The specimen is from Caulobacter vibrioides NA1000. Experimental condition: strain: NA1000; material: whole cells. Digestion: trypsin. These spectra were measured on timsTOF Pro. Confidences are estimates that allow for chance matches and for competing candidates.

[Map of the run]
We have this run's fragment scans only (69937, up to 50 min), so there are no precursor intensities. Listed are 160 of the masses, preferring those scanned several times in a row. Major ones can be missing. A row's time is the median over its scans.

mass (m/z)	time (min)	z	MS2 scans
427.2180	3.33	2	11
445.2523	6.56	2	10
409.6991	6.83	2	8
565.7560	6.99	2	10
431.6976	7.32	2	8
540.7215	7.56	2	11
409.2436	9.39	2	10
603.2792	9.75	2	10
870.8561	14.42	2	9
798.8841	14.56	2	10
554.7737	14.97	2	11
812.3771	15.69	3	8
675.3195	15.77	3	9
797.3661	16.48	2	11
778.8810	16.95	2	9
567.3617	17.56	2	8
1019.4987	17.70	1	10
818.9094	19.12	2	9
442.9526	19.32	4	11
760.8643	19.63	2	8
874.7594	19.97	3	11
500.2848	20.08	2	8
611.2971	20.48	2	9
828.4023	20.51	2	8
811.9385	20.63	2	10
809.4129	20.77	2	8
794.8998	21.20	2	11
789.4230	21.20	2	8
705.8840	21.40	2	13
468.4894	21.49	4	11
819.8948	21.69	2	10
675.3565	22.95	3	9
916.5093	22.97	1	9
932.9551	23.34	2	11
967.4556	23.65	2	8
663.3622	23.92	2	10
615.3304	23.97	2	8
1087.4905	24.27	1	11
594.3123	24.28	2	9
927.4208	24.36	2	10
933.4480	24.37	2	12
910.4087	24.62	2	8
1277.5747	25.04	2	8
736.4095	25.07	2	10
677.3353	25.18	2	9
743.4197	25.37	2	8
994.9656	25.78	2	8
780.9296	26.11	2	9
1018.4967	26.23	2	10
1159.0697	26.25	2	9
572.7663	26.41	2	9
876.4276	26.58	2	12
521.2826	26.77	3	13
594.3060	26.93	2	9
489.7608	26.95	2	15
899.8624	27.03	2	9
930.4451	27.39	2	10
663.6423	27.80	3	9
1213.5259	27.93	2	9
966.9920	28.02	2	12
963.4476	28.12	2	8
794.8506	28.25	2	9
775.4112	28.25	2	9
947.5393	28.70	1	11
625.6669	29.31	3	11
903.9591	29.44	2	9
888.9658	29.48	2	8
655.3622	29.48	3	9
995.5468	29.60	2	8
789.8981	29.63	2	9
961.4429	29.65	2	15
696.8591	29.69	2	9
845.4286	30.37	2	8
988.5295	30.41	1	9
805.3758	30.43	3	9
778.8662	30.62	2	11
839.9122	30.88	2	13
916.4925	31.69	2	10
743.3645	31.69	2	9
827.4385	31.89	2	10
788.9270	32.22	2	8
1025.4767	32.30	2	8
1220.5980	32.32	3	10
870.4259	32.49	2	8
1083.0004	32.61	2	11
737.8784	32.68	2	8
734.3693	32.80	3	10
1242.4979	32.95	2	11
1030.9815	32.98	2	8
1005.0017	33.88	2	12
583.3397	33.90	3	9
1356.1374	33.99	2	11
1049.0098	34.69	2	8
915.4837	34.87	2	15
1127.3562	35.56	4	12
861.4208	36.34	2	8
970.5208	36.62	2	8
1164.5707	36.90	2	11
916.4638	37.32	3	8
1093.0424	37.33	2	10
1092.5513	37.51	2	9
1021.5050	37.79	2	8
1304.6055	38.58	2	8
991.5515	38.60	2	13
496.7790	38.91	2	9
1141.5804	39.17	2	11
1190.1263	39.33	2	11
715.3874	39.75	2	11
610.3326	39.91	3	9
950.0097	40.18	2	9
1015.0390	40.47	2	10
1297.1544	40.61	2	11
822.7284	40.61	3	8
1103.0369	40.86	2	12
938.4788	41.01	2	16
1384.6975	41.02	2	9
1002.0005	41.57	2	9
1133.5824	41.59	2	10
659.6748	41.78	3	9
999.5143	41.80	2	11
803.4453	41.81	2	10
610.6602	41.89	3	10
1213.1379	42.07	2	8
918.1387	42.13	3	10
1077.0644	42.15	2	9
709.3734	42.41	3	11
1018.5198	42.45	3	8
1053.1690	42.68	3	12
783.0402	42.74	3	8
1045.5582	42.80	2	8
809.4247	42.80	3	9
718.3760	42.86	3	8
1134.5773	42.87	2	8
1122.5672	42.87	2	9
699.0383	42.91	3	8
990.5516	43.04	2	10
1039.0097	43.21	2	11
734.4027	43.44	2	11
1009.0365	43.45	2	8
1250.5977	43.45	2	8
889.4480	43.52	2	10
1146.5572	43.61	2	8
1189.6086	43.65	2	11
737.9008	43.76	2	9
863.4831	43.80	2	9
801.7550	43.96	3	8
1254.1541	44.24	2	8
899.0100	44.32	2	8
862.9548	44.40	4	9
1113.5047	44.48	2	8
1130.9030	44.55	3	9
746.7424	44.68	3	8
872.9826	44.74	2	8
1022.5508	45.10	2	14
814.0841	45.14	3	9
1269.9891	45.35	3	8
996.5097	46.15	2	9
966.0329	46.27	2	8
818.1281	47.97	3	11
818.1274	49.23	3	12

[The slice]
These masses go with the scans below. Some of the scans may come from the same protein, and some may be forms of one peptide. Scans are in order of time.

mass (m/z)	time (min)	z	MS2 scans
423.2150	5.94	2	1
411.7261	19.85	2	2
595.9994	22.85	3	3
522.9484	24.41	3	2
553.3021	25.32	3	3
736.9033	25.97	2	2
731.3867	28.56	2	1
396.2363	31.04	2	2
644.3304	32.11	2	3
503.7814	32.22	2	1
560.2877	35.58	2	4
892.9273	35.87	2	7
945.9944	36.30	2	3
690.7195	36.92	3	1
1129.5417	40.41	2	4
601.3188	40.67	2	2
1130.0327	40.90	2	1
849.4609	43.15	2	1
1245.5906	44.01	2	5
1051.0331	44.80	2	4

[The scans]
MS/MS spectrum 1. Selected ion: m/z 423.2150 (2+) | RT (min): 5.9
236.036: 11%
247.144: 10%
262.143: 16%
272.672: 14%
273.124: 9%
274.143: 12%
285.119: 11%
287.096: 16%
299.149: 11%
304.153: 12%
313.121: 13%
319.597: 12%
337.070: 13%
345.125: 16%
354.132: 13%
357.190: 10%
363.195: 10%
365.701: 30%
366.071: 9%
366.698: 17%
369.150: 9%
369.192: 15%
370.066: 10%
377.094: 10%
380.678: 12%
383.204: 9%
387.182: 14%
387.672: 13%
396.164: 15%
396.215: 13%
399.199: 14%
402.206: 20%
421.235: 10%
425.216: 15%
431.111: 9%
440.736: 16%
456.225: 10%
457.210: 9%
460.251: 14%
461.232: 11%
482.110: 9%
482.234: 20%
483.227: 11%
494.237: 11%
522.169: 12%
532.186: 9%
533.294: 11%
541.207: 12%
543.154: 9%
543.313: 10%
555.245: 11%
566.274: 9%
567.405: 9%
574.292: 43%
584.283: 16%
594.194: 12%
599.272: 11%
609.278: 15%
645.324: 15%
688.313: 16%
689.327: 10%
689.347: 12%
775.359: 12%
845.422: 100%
Likeliest peptide: DRNPTSR
Confidence in the match: 99%
Protein: TonB-dependent outer membrane receptor (CCNA_01738, A0A0H3C848)
Marked peaks: 363.195: y3; 460.251: y4; 574.292: y5; 365.701: y6 2+; 483.227: b4; 584.283: b5; 357.190: y6-NH3 2+; 369.150: b3-NH3; 566.274: b5-H2O; 845.422: precursor

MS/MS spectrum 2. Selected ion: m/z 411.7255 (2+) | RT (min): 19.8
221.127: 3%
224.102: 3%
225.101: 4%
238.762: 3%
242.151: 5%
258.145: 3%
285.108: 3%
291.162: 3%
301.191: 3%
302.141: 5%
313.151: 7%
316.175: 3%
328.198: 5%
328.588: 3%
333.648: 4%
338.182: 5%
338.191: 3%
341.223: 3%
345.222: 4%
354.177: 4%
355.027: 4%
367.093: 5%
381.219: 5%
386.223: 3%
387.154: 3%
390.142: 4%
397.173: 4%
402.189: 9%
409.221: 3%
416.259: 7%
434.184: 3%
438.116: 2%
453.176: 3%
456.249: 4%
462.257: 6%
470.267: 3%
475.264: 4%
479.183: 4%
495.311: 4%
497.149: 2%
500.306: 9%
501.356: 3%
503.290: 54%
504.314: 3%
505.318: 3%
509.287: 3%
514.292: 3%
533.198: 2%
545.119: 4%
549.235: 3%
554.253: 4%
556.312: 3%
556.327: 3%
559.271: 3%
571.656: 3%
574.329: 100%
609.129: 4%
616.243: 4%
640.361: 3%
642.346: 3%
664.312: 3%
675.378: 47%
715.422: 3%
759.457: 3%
Likeliest peptide: FTASAAVR
Confidence in the match: 99%
Protein: TonB-dependent outer membrane receptor (CCNA_01738, A0A0H3C848)
Marked peaks: 345.222: y3; 416.259: y4; 503.290: y5; 574.329: y6; 675.378: y7; 338.191: y7 2+; 328.198: y3-NH3; 556.312: y6-H2O; 221.127: a2; 242.151: AAV internal

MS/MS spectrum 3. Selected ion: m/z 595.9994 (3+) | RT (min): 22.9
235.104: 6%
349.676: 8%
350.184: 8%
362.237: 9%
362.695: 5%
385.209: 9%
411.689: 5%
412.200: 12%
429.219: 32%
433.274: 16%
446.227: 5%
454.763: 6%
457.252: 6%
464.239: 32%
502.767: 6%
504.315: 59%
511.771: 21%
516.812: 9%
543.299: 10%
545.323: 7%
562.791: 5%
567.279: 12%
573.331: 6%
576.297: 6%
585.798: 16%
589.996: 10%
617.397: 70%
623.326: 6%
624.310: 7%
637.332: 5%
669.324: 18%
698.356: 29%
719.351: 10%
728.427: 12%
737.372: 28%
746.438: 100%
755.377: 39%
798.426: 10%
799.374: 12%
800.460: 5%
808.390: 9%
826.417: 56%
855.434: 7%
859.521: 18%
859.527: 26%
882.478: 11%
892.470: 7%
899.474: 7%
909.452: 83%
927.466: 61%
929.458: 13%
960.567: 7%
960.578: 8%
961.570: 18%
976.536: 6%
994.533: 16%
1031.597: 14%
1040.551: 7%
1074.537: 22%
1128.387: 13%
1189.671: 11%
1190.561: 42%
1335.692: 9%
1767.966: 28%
Likeliest peptide: TGRNPATGATIEIAASKK
Confidence in the match: 99%
Protein: DNA-binding protein HU (CCNA_02416, A0A0H3CAE3)
Marked peaks: 362.237: y3; 433.274: y4; 504.315: y5; 617.397: y6; 746.438: y7; 859.527: y8; 960.567: y9; 1031.597: y10; 1189.671: y12; 429.219: b4; 698.356: b7; 349.676: b7 2+; 755.377: b8; 826.417: b9; 927.466: b10; 464.239: b10 2+; 1040.551: b11; 728.427: y7-H2O; 412.200: b4-NH3; 737.372: b8-H2O; 808.390: b9-H2O; 909.452: b10-H2O; 511.771: b11-H2O 2+; 576.297: b12-H2O 2+; 1335.692: b14-H2O; 589.996: precursor-H2O 3+; 385.209: EIAA internal

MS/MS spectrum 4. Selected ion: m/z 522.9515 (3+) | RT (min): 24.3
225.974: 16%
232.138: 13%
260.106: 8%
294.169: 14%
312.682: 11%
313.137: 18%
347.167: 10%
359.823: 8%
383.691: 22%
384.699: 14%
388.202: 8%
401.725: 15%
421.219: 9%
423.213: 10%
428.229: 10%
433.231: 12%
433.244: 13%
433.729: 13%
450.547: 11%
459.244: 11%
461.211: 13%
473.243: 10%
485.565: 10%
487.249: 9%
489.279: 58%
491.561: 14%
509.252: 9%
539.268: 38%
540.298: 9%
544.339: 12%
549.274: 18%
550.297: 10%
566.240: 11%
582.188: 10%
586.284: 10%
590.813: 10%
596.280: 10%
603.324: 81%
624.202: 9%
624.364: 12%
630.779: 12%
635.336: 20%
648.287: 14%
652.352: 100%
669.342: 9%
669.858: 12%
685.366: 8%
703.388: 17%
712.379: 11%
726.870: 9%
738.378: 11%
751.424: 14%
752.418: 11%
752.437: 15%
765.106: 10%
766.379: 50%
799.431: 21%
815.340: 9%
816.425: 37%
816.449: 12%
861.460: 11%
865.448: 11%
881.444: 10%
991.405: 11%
Likeliest peptide: RHSSALVNVNGSIGR
Confidence in the match: 99%
Protein: TonB-dependent outer membrane receptor (CCNA_01738, A0A0H3C848)
Marked peaks: 232.138: y2; 489.279: y5; 603.324: y6; 816.425: y8; 294.169: b2; 539.268: b5; 652.352: b6; 751.424: b7; 865.448: b8; 433.231: b8 2+; 586.284: y6-NH3; 685.366: y7-NH3; 635.336: b6-NH3; 433.729: b8 2+ isotope

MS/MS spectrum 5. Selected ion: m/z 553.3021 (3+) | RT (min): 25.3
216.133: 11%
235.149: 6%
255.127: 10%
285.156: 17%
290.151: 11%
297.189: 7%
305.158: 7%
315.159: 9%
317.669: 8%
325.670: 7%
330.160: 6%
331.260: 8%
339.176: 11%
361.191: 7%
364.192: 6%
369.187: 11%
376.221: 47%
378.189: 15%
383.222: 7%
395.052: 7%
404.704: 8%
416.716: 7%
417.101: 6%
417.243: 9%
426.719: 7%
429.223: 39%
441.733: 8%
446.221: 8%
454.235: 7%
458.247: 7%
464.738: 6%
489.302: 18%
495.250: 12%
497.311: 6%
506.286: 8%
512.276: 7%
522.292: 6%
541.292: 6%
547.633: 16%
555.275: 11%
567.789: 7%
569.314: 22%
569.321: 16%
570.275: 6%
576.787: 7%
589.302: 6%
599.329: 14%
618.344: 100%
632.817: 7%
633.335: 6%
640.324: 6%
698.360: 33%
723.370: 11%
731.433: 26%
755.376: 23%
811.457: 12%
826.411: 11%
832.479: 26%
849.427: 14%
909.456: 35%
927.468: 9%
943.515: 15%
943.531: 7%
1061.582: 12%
Relative to scan 3, the neutral mass is about 128.09 Da lighter. Recurring here: scan 3's b4, b7, b8, b9 and b10. Shifted by that mass: that scan's y5 to 376.221 (y4 here), y6 to 489.302 (y5 here), y7 to 618.344 (y6 here), y8 to 731.433 (y7 here), y9 to 832.479 (y8 here).
Likeliest peptide: TGRNPATGATIEIAASK
Confidence in the match: 99%
Protein: DNA-binding protein HU (CCNA_02416, A0A0H3CAE3)
Marked peaks: 376.221: y4; 489.302: y5; 618.344: y6; 731.433: y7; 832.479: y8; 1061.582: y11; 429.223: b4; 698.360: b7; 755.376: b8; 378.189: b8 2+; 826.411: b9; 927.468: b10; 216.133: y2-H2O; 943.515: y10-NH3; 522.292: y11-H2O 2+; 255.127: b5-NH3 2+; 290.151: b6-H2O 2+; 369.187: b8-H2O 2+; 404.704: b9-H2O 2+; 909.456: b10-H2O; 576.787: b12-NH3 2+; 633.335: b13-NH3 2+; 547.633: precursor-NH3 3+

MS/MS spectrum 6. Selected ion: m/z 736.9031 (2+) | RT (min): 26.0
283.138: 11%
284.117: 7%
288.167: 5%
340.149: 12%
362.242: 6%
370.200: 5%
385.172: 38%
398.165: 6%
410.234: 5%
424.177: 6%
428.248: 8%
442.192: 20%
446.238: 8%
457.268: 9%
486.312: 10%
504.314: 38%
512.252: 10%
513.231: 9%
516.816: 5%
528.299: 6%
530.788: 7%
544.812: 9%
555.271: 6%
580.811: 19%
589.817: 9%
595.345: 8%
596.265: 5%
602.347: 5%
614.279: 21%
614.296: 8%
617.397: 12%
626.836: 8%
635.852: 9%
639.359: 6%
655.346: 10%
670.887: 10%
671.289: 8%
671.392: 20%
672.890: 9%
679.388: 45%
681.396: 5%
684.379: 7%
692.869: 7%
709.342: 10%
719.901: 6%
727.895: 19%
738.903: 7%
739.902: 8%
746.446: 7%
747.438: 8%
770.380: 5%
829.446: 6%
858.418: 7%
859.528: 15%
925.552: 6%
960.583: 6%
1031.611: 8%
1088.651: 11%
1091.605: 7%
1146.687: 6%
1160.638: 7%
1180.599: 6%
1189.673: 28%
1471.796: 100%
Compared with scan 3, the neutral mass is about 313.18 Da lighter. The peaks in common include that scan's y3, y5, y6, y7, y8, y9, y10 and y12. Shifted by that mass: that scan's b7 to 385.172 (b4 here), b8 to 442.192 (b5 here), b9 to 513.231 (b6 here), b10 to 614.279 (b7 here).
Likeliest peptide: N[+0.9840]PATGATIEIAASKK
Confidence in the match: 99%
Protein: DNA-binding protein HU (CCNA_02416, A0A0H3CAE3)
Marked peaks: 362.242: y3; 504.314: y5; 617.397: y6; 746.446: y7; 859.528: y8; 960.583: y9; 1031.611: y10; 1088.651: y11; 544.812: y11 2+; 1189.673: y12; 595.345: y12 2+; 679.388: y14 2+; 385.172: b4; 442.192: b5; 513.231: b6; 614.279: b7; 486.312: y5-H2O; 670.887: y14-NH3 2+; 424.177: b5-H2O; 596.265: b7-H2O; 709.342: b8-H2O; 1180.599: b13-H2O; 655.346: b14-NH3 2+; 727.895: precursor-H2O 2+; 457.268: TIEI internal

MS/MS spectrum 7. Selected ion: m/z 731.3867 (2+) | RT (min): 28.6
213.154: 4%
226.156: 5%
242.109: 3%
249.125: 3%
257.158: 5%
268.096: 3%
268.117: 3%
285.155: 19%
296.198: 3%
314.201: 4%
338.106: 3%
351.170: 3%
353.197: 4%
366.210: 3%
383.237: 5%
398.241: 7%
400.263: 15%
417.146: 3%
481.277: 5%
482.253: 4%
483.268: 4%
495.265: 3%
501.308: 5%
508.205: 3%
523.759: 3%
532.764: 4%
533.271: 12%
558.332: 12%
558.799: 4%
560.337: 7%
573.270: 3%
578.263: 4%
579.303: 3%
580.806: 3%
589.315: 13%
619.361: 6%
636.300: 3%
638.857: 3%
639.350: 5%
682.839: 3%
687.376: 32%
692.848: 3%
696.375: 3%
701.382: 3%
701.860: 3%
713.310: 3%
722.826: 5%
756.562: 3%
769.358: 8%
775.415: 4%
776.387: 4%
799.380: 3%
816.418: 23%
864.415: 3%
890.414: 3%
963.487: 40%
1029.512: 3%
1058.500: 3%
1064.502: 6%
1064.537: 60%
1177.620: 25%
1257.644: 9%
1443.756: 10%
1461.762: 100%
Likeliest peptide: ANVLTFEEGTPKR
Confidence in the match: 99%
Protein: TonB-dependent outer membrane receptor (CCNA_01738, A0A0H3C848)
Marked peaks: 400.263: y3; 501.308: y4; 558.332: y5; 687.376: y6; 816.418: y7; 963.487: y8; 482.253: y8 2+; 1064.537: y9; 532.764: y9 2+; 1177.620: y10; 589.315: y10 2+; 638.857: y11 2+; 285.155: b3; 398.241: b4; 383.237: y3-NH3; 799.380: y7-NH3; 523.759: y9-H2O 2+; 580.806: y10-NH3 2+; 481.277: b5-H2O; 257.158: a3; 1461.762: precursor; 226.156: PK internal; 249.125: TF internal

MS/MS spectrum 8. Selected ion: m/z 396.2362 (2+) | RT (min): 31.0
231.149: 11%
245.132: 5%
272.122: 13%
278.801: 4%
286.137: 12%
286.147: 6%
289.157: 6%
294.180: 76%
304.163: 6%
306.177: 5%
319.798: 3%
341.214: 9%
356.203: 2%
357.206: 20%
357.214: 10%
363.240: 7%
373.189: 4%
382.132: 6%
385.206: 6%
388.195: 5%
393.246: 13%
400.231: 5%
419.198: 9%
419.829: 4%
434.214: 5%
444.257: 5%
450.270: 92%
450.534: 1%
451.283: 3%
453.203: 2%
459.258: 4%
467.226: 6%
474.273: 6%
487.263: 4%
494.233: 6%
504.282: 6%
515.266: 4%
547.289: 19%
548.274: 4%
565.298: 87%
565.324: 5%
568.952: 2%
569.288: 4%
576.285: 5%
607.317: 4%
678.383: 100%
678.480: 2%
Likeliest peptide: IIDGVFK
Confidence in the match: 98%
Protein: DNA-binding protein HU (CCNA_02416, A0A0H3CAE3)
Marked peaks: 294.180: y2; 393.246: y3; 450.270: y4; 565.298: y5; 678.383: y6; 547.289: y5-H2O; 548.274: y5-NH3; 272.122: DGV internal; 286.137: IDG internal; 304.163: GVF internal; 385.206: IDGV internal

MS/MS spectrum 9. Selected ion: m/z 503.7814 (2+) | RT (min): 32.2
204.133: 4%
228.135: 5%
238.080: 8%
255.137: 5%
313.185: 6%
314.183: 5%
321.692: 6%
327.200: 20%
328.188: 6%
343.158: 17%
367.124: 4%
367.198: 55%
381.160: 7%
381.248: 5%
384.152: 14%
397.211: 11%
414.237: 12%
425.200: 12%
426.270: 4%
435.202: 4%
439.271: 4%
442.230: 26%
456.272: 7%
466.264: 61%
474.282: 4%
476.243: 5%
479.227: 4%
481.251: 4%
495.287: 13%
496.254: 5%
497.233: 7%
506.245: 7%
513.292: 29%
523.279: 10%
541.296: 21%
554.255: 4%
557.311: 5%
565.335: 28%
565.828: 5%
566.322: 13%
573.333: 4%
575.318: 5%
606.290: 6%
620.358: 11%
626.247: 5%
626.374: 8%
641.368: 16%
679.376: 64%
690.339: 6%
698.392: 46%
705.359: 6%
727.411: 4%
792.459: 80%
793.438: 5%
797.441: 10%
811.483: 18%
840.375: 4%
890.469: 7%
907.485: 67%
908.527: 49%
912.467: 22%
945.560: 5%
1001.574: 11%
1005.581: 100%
Likeliest peptide: VDLNVVYGK
Confidence in the match: 99%
Protein: TonB-dependent outer membrane receptor (CCNA_01738, A0A0H3C848)
Marked peaks: 204.133: y2; 367.198: y3; 466.264: y4; 565.335: y5; 679.376: y6; 792.459: y7; 907.485: y8; 328.188: b3; 442.230: b4; 541.296: b5; 890.469: y8-NH3; 425.200: b4-NH3; 523.279: b5-H2O; 414.237: a4; 228.135: LN internal; 313.185: NVV internal; 327.200: LNV internal; 343.158: DLN internal; 426.270: LNVV internal

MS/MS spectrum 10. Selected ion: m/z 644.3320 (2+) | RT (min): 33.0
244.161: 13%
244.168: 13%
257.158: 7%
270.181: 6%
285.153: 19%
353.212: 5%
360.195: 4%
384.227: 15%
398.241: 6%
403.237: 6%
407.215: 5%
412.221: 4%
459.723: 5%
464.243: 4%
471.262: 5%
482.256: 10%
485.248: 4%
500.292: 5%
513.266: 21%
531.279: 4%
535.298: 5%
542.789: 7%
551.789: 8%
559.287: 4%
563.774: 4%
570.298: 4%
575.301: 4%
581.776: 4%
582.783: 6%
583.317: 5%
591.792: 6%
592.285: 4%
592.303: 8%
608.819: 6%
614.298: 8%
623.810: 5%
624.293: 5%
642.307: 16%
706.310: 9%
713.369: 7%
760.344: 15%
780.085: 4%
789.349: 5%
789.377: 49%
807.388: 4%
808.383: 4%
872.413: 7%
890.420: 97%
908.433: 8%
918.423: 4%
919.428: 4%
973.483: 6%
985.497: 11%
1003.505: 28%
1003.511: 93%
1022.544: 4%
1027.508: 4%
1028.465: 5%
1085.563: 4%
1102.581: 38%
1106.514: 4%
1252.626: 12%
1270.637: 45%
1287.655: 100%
Likeliest peptide: unknown

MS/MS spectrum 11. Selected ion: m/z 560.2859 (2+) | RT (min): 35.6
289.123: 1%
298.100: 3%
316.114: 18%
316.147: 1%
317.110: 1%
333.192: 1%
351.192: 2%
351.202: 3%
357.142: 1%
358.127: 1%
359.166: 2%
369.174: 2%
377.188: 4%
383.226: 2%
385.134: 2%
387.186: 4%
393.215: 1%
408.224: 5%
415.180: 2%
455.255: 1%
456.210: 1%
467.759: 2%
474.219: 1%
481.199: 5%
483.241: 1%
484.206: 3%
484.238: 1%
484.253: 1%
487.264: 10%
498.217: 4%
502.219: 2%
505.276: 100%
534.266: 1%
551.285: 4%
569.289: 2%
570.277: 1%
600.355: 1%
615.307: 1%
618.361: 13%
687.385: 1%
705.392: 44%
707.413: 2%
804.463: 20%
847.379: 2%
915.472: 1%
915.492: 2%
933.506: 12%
Likeliest peptide: GEEVSIPGFGK
Confidence in the match: 99%
Protein: DNA-binding protein HU (CCNA_02416, A0A0H3CAE3)
Marked peaks: 351.202: y3; 408.224: y4; 505.276: y5; 618.361: y6; 705.392: y7; 804.463: y8; 933.506: y9; 316.114: b3; 415.180: b4; 502.219: b5; 333.192: y3-H2O; 687.385: y7-H2O; 915.492: y9-H2O; 298.100: b3-H2O; 484.206: b5-H2O; 387.186: a4; 474.219: a5; 551.285: precursor-H2O 2+

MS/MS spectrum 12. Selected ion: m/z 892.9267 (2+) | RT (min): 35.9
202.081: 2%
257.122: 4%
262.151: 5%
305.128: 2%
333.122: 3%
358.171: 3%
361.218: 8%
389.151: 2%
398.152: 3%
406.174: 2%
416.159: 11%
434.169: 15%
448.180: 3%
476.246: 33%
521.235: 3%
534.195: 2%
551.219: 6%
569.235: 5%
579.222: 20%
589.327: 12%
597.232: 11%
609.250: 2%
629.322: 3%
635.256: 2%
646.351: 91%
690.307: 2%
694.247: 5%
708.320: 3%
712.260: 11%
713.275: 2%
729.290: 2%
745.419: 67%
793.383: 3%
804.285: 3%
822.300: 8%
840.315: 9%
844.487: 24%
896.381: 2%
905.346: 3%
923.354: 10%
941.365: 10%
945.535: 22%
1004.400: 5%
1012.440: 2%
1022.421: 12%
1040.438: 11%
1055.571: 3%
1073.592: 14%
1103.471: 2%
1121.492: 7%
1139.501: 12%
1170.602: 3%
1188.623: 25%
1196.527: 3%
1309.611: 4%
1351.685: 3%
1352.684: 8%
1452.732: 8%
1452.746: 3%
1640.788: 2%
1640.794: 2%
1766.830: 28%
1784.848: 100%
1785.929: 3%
Likeliest peptide: SGGMTYDQTVVGLDVSR
Confidence in the match: 99%
Protein: TonB-dependent outer membrane receptor (CCNA_01738, A0A0H3C848)
Marked peaks: 262.151: y2; 361.218: y3; 476.246: y4; 589.327: y5; 646.351: y6; 745.419: y7; 844.487: y8; 945.535: y9; 1073.592: y10; 1188.623: y11; 1351.685: y12; 1452.732: y13; 1640.794: y15; 202.081: b3; 333.122: b4; 434.169: b5; 597.232: b6; 712.260: b7; 840.315: b8; 941.365: b9; 1040.438: b10; 1139.501: b11; 1196.527: b12; 1309.611: b13; 629.322: y6-NH3; 1170.602: y11-H2O; 416.159: b5-H2O; 579.222: b6-H2O; 694.247: b7-H2O; 822.300: b8-H2O; 923.354: b9-H2O; 1022.421: b10-H2O; 1121.492: b11-H2O; 305.128: a4; 406.174: a5; 569.235: a6; 1012.440: a10; 1784.848: precursor

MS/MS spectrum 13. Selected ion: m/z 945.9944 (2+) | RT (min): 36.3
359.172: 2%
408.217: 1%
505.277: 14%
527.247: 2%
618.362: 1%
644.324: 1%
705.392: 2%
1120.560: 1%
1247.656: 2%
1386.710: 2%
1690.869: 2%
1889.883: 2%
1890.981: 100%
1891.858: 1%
Against scan 11, the neutral mass is about 771.42 Da heavier. The peaks in common include scan 11's y5, y6 and y7.
Likeliest peptide: SISDAAVKGEEVSIPGFGK
Confidence in the match: 90%
Protein: DNA-binding protein HU (CCNA_02416, A0A0H3CAE3)
Marked peaks: 505.277: y5; 618.362: y6; 705.392: y7; 1247.656: y12; 1690.869: y17; 644.324: b7; 1386.710: b14; 527.247: b6-H2O; 1890.981: precursor; 359.172: PGFG internal

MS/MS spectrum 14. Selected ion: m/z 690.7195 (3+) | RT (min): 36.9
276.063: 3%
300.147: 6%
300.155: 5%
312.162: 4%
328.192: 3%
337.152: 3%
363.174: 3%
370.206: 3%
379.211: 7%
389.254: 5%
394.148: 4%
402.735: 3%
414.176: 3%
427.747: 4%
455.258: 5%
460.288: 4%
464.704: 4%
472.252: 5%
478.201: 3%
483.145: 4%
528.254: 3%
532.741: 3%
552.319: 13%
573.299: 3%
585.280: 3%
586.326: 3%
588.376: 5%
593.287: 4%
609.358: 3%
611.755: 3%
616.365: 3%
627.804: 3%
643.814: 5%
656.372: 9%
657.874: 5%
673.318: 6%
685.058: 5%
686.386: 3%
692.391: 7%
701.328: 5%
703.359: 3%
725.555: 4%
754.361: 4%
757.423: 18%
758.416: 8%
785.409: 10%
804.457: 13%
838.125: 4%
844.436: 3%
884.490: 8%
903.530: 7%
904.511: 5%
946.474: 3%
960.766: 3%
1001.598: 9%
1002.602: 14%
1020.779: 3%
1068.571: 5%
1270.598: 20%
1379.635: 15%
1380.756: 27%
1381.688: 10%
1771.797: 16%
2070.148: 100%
Likeliest peptide: SRLDTLAPVDVVSEKALTR
Confidence in the match: 99%
Protein: TonB-dependent outer membrane receptor (CCNA_01738, A0A0H3C848)
Marked peaks: 389.254: y3; 460.288: y4; 588.376: y5; 804.457: y7; 402.735: y7 2+; 903.530: y8; 1002.602: y9; 472.252: b4; 573.299: b5; 686.386: b6; 757.423: b7; 379.211: b7 2+; 427.747: b8 2+; 1068.571: b10; 370.206: b7-H2O 2+; 685.058: precursor-NH3 3+

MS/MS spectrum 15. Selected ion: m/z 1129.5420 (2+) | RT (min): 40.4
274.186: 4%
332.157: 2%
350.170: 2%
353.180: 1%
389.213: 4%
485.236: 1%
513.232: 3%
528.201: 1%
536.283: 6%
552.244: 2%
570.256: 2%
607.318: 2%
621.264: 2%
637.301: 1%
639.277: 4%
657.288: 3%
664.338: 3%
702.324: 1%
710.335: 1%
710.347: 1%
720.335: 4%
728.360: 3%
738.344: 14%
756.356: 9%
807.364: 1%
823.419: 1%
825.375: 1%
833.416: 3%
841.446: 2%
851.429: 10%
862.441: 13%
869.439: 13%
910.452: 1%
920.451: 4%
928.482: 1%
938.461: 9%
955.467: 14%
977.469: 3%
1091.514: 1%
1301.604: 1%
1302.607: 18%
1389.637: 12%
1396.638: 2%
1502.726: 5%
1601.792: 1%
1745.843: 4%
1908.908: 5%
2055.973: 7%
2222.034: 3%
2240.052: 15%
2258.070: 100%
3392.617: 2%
Likeliest peptide: TTFYGSVLSPNNDPTGAFDVR
Confidence in the match: 99%
Protein: TonB-dependent outer membrane receptor (CCNA_01738, A0A0H3C848)
Marked peaks: 274.186: y2; 389.213: y3; 536.283: y4; 607.318: y5; 664.338: y6; 862.441: y8; 977.469: y9; 1091.514: y10; 1302.607: y12; 1389.637: y13; 1502.726: y14; 1601.792: y15; 1745.843: y17; 1908.908: y18; 2055.973: y19; 350.170: b3; 513.232: b4; 570.256: b5; 657.288: b6; 756.356: b7; 869.439: b8; 1396.638: b13; 332.157: b3-H2O; 552.244: b5-H2O; 639.277: b6-H2O; 738.344: b7-H2O; 851.429: b8-H2O; 938.461: b9-H2O; 485.236: a4; 728.360: a7; 841.446: a8; 2258.070: precursor

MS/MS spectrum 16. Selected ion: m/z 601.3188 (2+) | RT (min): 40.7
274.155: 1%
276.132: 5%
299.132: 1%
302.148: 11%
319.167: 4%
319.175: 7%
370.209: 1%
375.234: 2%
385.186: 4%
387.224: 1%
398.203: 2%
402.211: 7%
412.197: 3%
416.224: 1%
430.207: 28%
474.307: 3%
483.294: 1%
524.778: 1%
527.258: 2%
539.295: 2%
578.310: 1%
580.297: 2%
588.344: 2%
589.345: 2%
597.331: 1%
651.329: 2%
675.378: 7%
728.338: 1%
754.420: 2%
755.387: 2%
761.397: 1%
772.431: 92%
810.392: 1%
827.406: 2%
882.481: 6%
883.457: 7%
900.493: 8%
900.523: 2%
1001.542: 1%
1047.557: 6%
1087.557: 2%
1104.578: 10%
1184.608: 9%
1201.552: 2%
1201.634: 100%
Likeliest peptide: PGFQPSNVLSR
Confidence in the match: 99%
Protein: TonB-dependent outer membrane receptor (CCNA_01738, A0A0H3C848)
Marked peaks: 375.234: y3; 474.307: y4; 588.344: y5; 675.378: y6; 772.431: y7; 900.493: y8; 1047.557: y9; 1104.578: y10; 302.148: b3; 430.207: b4; 527.258: b5; 728.338: b7; 827.406: b8; 754.420: y7-H2O; 882.481: y8-H2O; 883.457: y8-NH3; 1087.557: y10-NH3; 412.197: b4-H2O; 810.392: b8-NH3; 274.155: a3; 402.211: a4; 1201.634: precursor; 276.132: FQ internal; 398.203: PSNV internal

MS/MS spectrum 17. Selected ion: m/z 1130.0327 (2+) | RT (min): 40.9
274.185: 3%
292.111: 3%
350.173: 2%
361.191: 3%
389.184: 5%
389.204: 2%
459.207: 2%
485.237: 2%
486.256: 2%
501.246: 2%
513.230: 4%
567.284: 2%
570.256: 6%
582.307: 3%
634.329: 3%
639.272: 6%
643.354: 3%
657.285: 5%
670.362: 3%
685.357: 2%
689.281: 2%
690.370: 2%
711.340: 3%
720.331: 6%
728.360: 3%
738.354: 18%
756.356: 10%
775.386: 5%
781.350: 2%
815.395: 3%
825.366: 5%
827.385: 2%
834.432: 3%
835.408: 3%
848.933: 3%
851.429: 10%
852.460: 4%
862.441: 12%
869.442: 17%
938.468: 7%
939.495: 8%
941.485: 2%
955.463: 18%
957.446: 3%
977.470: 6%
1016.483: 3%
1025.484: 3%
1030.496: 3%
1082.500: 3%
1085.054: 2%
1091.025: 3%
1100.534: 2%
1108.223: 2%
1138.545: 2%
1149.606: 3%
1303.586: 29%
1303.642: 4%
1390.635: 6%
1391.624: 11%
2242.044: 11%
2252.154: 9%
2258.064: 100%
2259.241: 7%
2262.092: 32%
Compared with scan 15, this peptide measures about 0.98 Da heavier. Shared peaks include that scan's b4, b5, b6, b7, b8, y2, y8 and y9. Shifted by that mass: scan 15's y12 to 1303.586, y13 to 1390.635.
Likeliest peptide: TTFYGSVLSPNN[+0.9840]DPTGAFDVR
Confidence in the match: 60%
Close rivals: TTFYGSVLSPN[+0.9840]NDPTGAFDVR (prob. 35%)
The fragments leave the site open.
Protein: TonB-dependent outer membrane receptor (CCNA_01738, A0A0H3C848)
Marked peaks, taking the likeliest candidate: 274.185: y2; 862.441: y8; 977.470: y9; 1303.586: y12; 1390.635: y13; 955.463: y18 2+; 350.173: b3; 513.230: b4; 570.256: b5; 657.285: b6; 756.356: b7; 869.442: b8; 639.272: b6-H2O; 738.354: b7-H2O; 851.429: b8-H2O; 938.468: b9-H2O; 485.237: a4; 728.360: a7

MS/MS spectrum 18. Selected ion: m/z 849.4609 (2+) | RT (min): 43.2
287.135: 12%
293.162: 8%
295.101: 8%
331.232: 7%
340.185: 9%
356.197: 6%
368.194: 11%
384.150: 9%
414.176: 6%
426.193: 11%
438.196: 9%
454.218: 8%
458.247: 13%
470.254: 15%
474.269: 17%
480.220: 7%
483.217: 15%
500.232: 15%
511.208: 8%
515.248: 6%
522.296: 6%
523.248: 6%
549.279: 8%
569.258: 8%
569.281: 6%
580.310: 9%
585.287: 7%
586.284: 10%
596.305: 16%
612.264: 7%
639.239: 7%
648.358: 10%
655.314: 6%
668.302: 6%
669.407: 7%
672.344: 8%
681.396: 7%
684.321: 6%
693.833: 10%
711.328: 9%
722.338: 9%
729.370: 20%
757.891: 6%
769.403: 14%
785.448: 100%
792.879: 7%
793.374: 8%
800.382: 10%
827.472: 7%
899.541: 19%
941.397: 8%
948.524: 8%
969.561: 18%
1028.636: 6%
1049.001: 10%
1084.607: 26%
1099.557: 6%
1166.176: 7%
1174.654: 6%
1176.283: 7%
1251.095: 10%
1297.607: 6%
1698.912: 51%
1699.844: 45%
Likeliest peptide: GSAAVDLN[+0.9840]AIPTIALDR
Confidence in the match: 90%
Protein: TonB-dependent outer membrane receptor (CCNA_01738, A0A0H3C848)
Marked peaks: 474.269: y4; 785.448: y7; 969.561: y9; 1084.607: y10; 287.135: b4; 800.382: b9; 648.358: y12-NH3 2+; 368.194: b5-H2O; 483.217: b6-H2O; 596.305: b7-H2O; 711.328: b8-H2O

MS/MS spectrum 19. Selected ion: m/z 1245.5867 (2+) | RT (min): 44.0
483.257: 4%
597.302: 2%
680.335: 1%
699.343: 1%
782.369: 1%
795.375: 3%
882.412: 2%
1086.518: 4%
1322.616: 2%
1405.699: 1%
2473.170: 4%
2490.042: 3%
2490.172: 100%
Likeliest peptide: TPANVNTTNATAFTGFSPFGFN[+0.9840]GR
Confidence in the match: 55%
Protein: TonB-dependent outer membrane receptor (CCNA_01738, A0A0H3C848), if the peptide is right
Marked peaks: 795.375: y7; 882.412: y8; 483.257: b5; 597.302: b6; 680.335: b7-H2O; 782.369: b8-NH3; 2490.172: precursor

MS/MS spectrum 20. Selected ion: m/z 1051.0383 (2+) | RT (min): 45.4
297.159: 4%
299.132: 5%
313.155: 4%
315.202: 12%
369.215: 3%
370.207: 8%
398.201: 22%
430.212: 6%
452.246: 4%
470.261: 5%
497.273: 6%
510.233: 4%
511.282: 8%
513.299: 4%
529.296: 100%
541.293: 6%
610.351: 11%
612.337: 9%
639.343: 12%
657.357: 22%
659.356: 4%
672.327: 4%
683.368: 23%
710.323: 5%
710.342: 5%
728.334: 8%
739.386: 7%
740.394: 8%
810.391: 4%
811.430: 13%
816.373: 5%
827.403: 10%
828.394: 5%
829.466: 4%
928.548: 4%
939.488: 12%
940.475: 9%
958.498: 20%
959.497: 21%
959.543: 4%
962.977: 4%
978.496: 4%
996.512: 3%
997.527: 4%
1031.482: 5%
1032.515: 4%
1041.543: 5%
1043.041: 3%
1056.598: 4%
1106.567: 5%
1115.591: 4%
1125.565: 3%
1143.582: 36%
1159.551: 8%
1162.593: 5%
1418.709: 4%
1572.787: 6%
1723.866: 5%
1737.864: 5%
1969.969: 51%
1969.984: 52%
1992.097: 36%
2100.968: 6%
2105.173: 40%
Likeliest peptide: GPITTAAAGAQGFPGFQPSNVL
Confidence in the match: 99%
Protein: TonB-dependent outer membrane receptor (CCNA_01738, A0A0H3C848)
Marked peaks: 529.296: y5; 657.357: y6; 958.498: y9; 1162.593: y11; 1418.709: y14; 369.215: b4; 470.261: b5; 541.293: b6; 612.337: b7; 683.368: b8; 740.394: b9; 811.430: b10; 939.488: b11; 996.512: b12; 1143.582: b13; 1572.787: b17; 1969.984: b21; 511.282: y5-H2O; 639.343: y6-H2O; 452.246: b5-H2O; 978.496: b12-H2O; 1125.565: b13-H2O; 1115.591: a13; 398.201: PSNV internal; 430.212: QGFP internal; 959.497: y9 isotope

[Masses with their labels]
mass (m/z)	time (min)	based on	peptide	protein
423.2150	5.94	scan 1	DRNPTSR	TonB-dependent outer membrane receptor (A0A0H3C848)
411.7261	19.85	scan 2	FTASAAVR	TonB-dependent outer membrane receptor (A0A0H3C848)
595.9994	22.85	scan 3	TGRNPATGATIEIAASKK	DNA-binding protein HU (A0A0H3CAE3)
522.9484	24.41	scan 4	RHSSALVNVNGSIGR	TonB-dependent outer membrane receptor (A0A0H3C848)
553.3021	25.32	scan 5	TGRNPATGATIEIAASK	DNA-binding protein HU (A0A0H3CAE3)
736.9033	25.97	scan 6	N[+0.9840]PATGATIEIAASKK	DNA-binding protein HU (A0A0H3CAE3)
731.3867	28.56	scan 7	ANVLTFEEGTPKR	TonB-dependent outer membrane receptor (A0A0H3C848)
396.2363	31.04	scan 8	IIDGVFK	DNA-binding protein HU (A0A0H3CAE3)
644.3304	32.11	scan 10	unknown	-
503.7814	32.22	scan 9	VDLNVVYGK	TonB-dependent outer membrane receptor (A0A0H3C848)
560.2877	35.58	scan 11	GEEVSIPGFGK	DNA-binding protein HU (A0A0H3CAE3)
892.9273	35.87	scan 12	SGGMTYDQTVVGLDVSR	TonB-dependent outer membrane receptor (A0A0H3C848)
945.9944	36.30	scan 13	SISDAAVKGEEVSIPGFGK	DNA-binding protein HU (A0A0H3CAE3)
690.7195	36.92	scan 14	SRLDTLAPVDVVSEKALTR	TonB-dependent outer membrane receptor (A0A0H3C848)
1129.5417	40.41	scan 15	TTFYGSVLSPNNDPTGAFDVR	TonB-dependent outer membrane receptor (A0A0H3C848)
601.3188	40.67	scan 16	PGFQPSNVLSR	TonB-dependent outer membrane receptor (A0A0H3C848)
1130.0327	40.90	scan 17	TTFYGSVLSPNN[+0.9840]DPTGAFDVR (site uncertain)	TonB-dependent outer membrane receptor (A0A0H3C848)
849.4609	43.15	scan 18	GSAAVDLN[+0.9840]AIPTIALDR	TonB-dependent outer membrane receptor (A0A0H3C848)
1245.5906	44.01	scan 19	TPANVNTTNATAFTGFSPFGFN[+0.9840]GR (uncertain)	TonB-dependent outer membrane receptor (A0A0H3C848), if the peptide is right
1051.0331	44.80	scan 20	GPITTAAAGAQGFPGFQPSNVL	TonB-dependent outer membrane receptor (A0A0H3C848)

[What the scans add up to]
- Scans 1, 2, 4, 7, 9, 12, 14, 15, 16, 17, 18 and 20: 11 peptides of TonB-dependent outer membrane receptor (CCNA_01738, A0A0H3C848). These scans cover residues 47-65, 118-149, 235-241, 343-351, 376-392, 428-451, 470-477, 689-701 and 720-740 of its 809 residues. Scan 19 may belong here too.
- Scans 3, 5, 6, 8, 11 and 13: 6 peptides of DNA-binding protein HU (CCNA_02416, A0A0H3CAE3). These scans cover residues 25-50 and 60-77 of its 92 residues.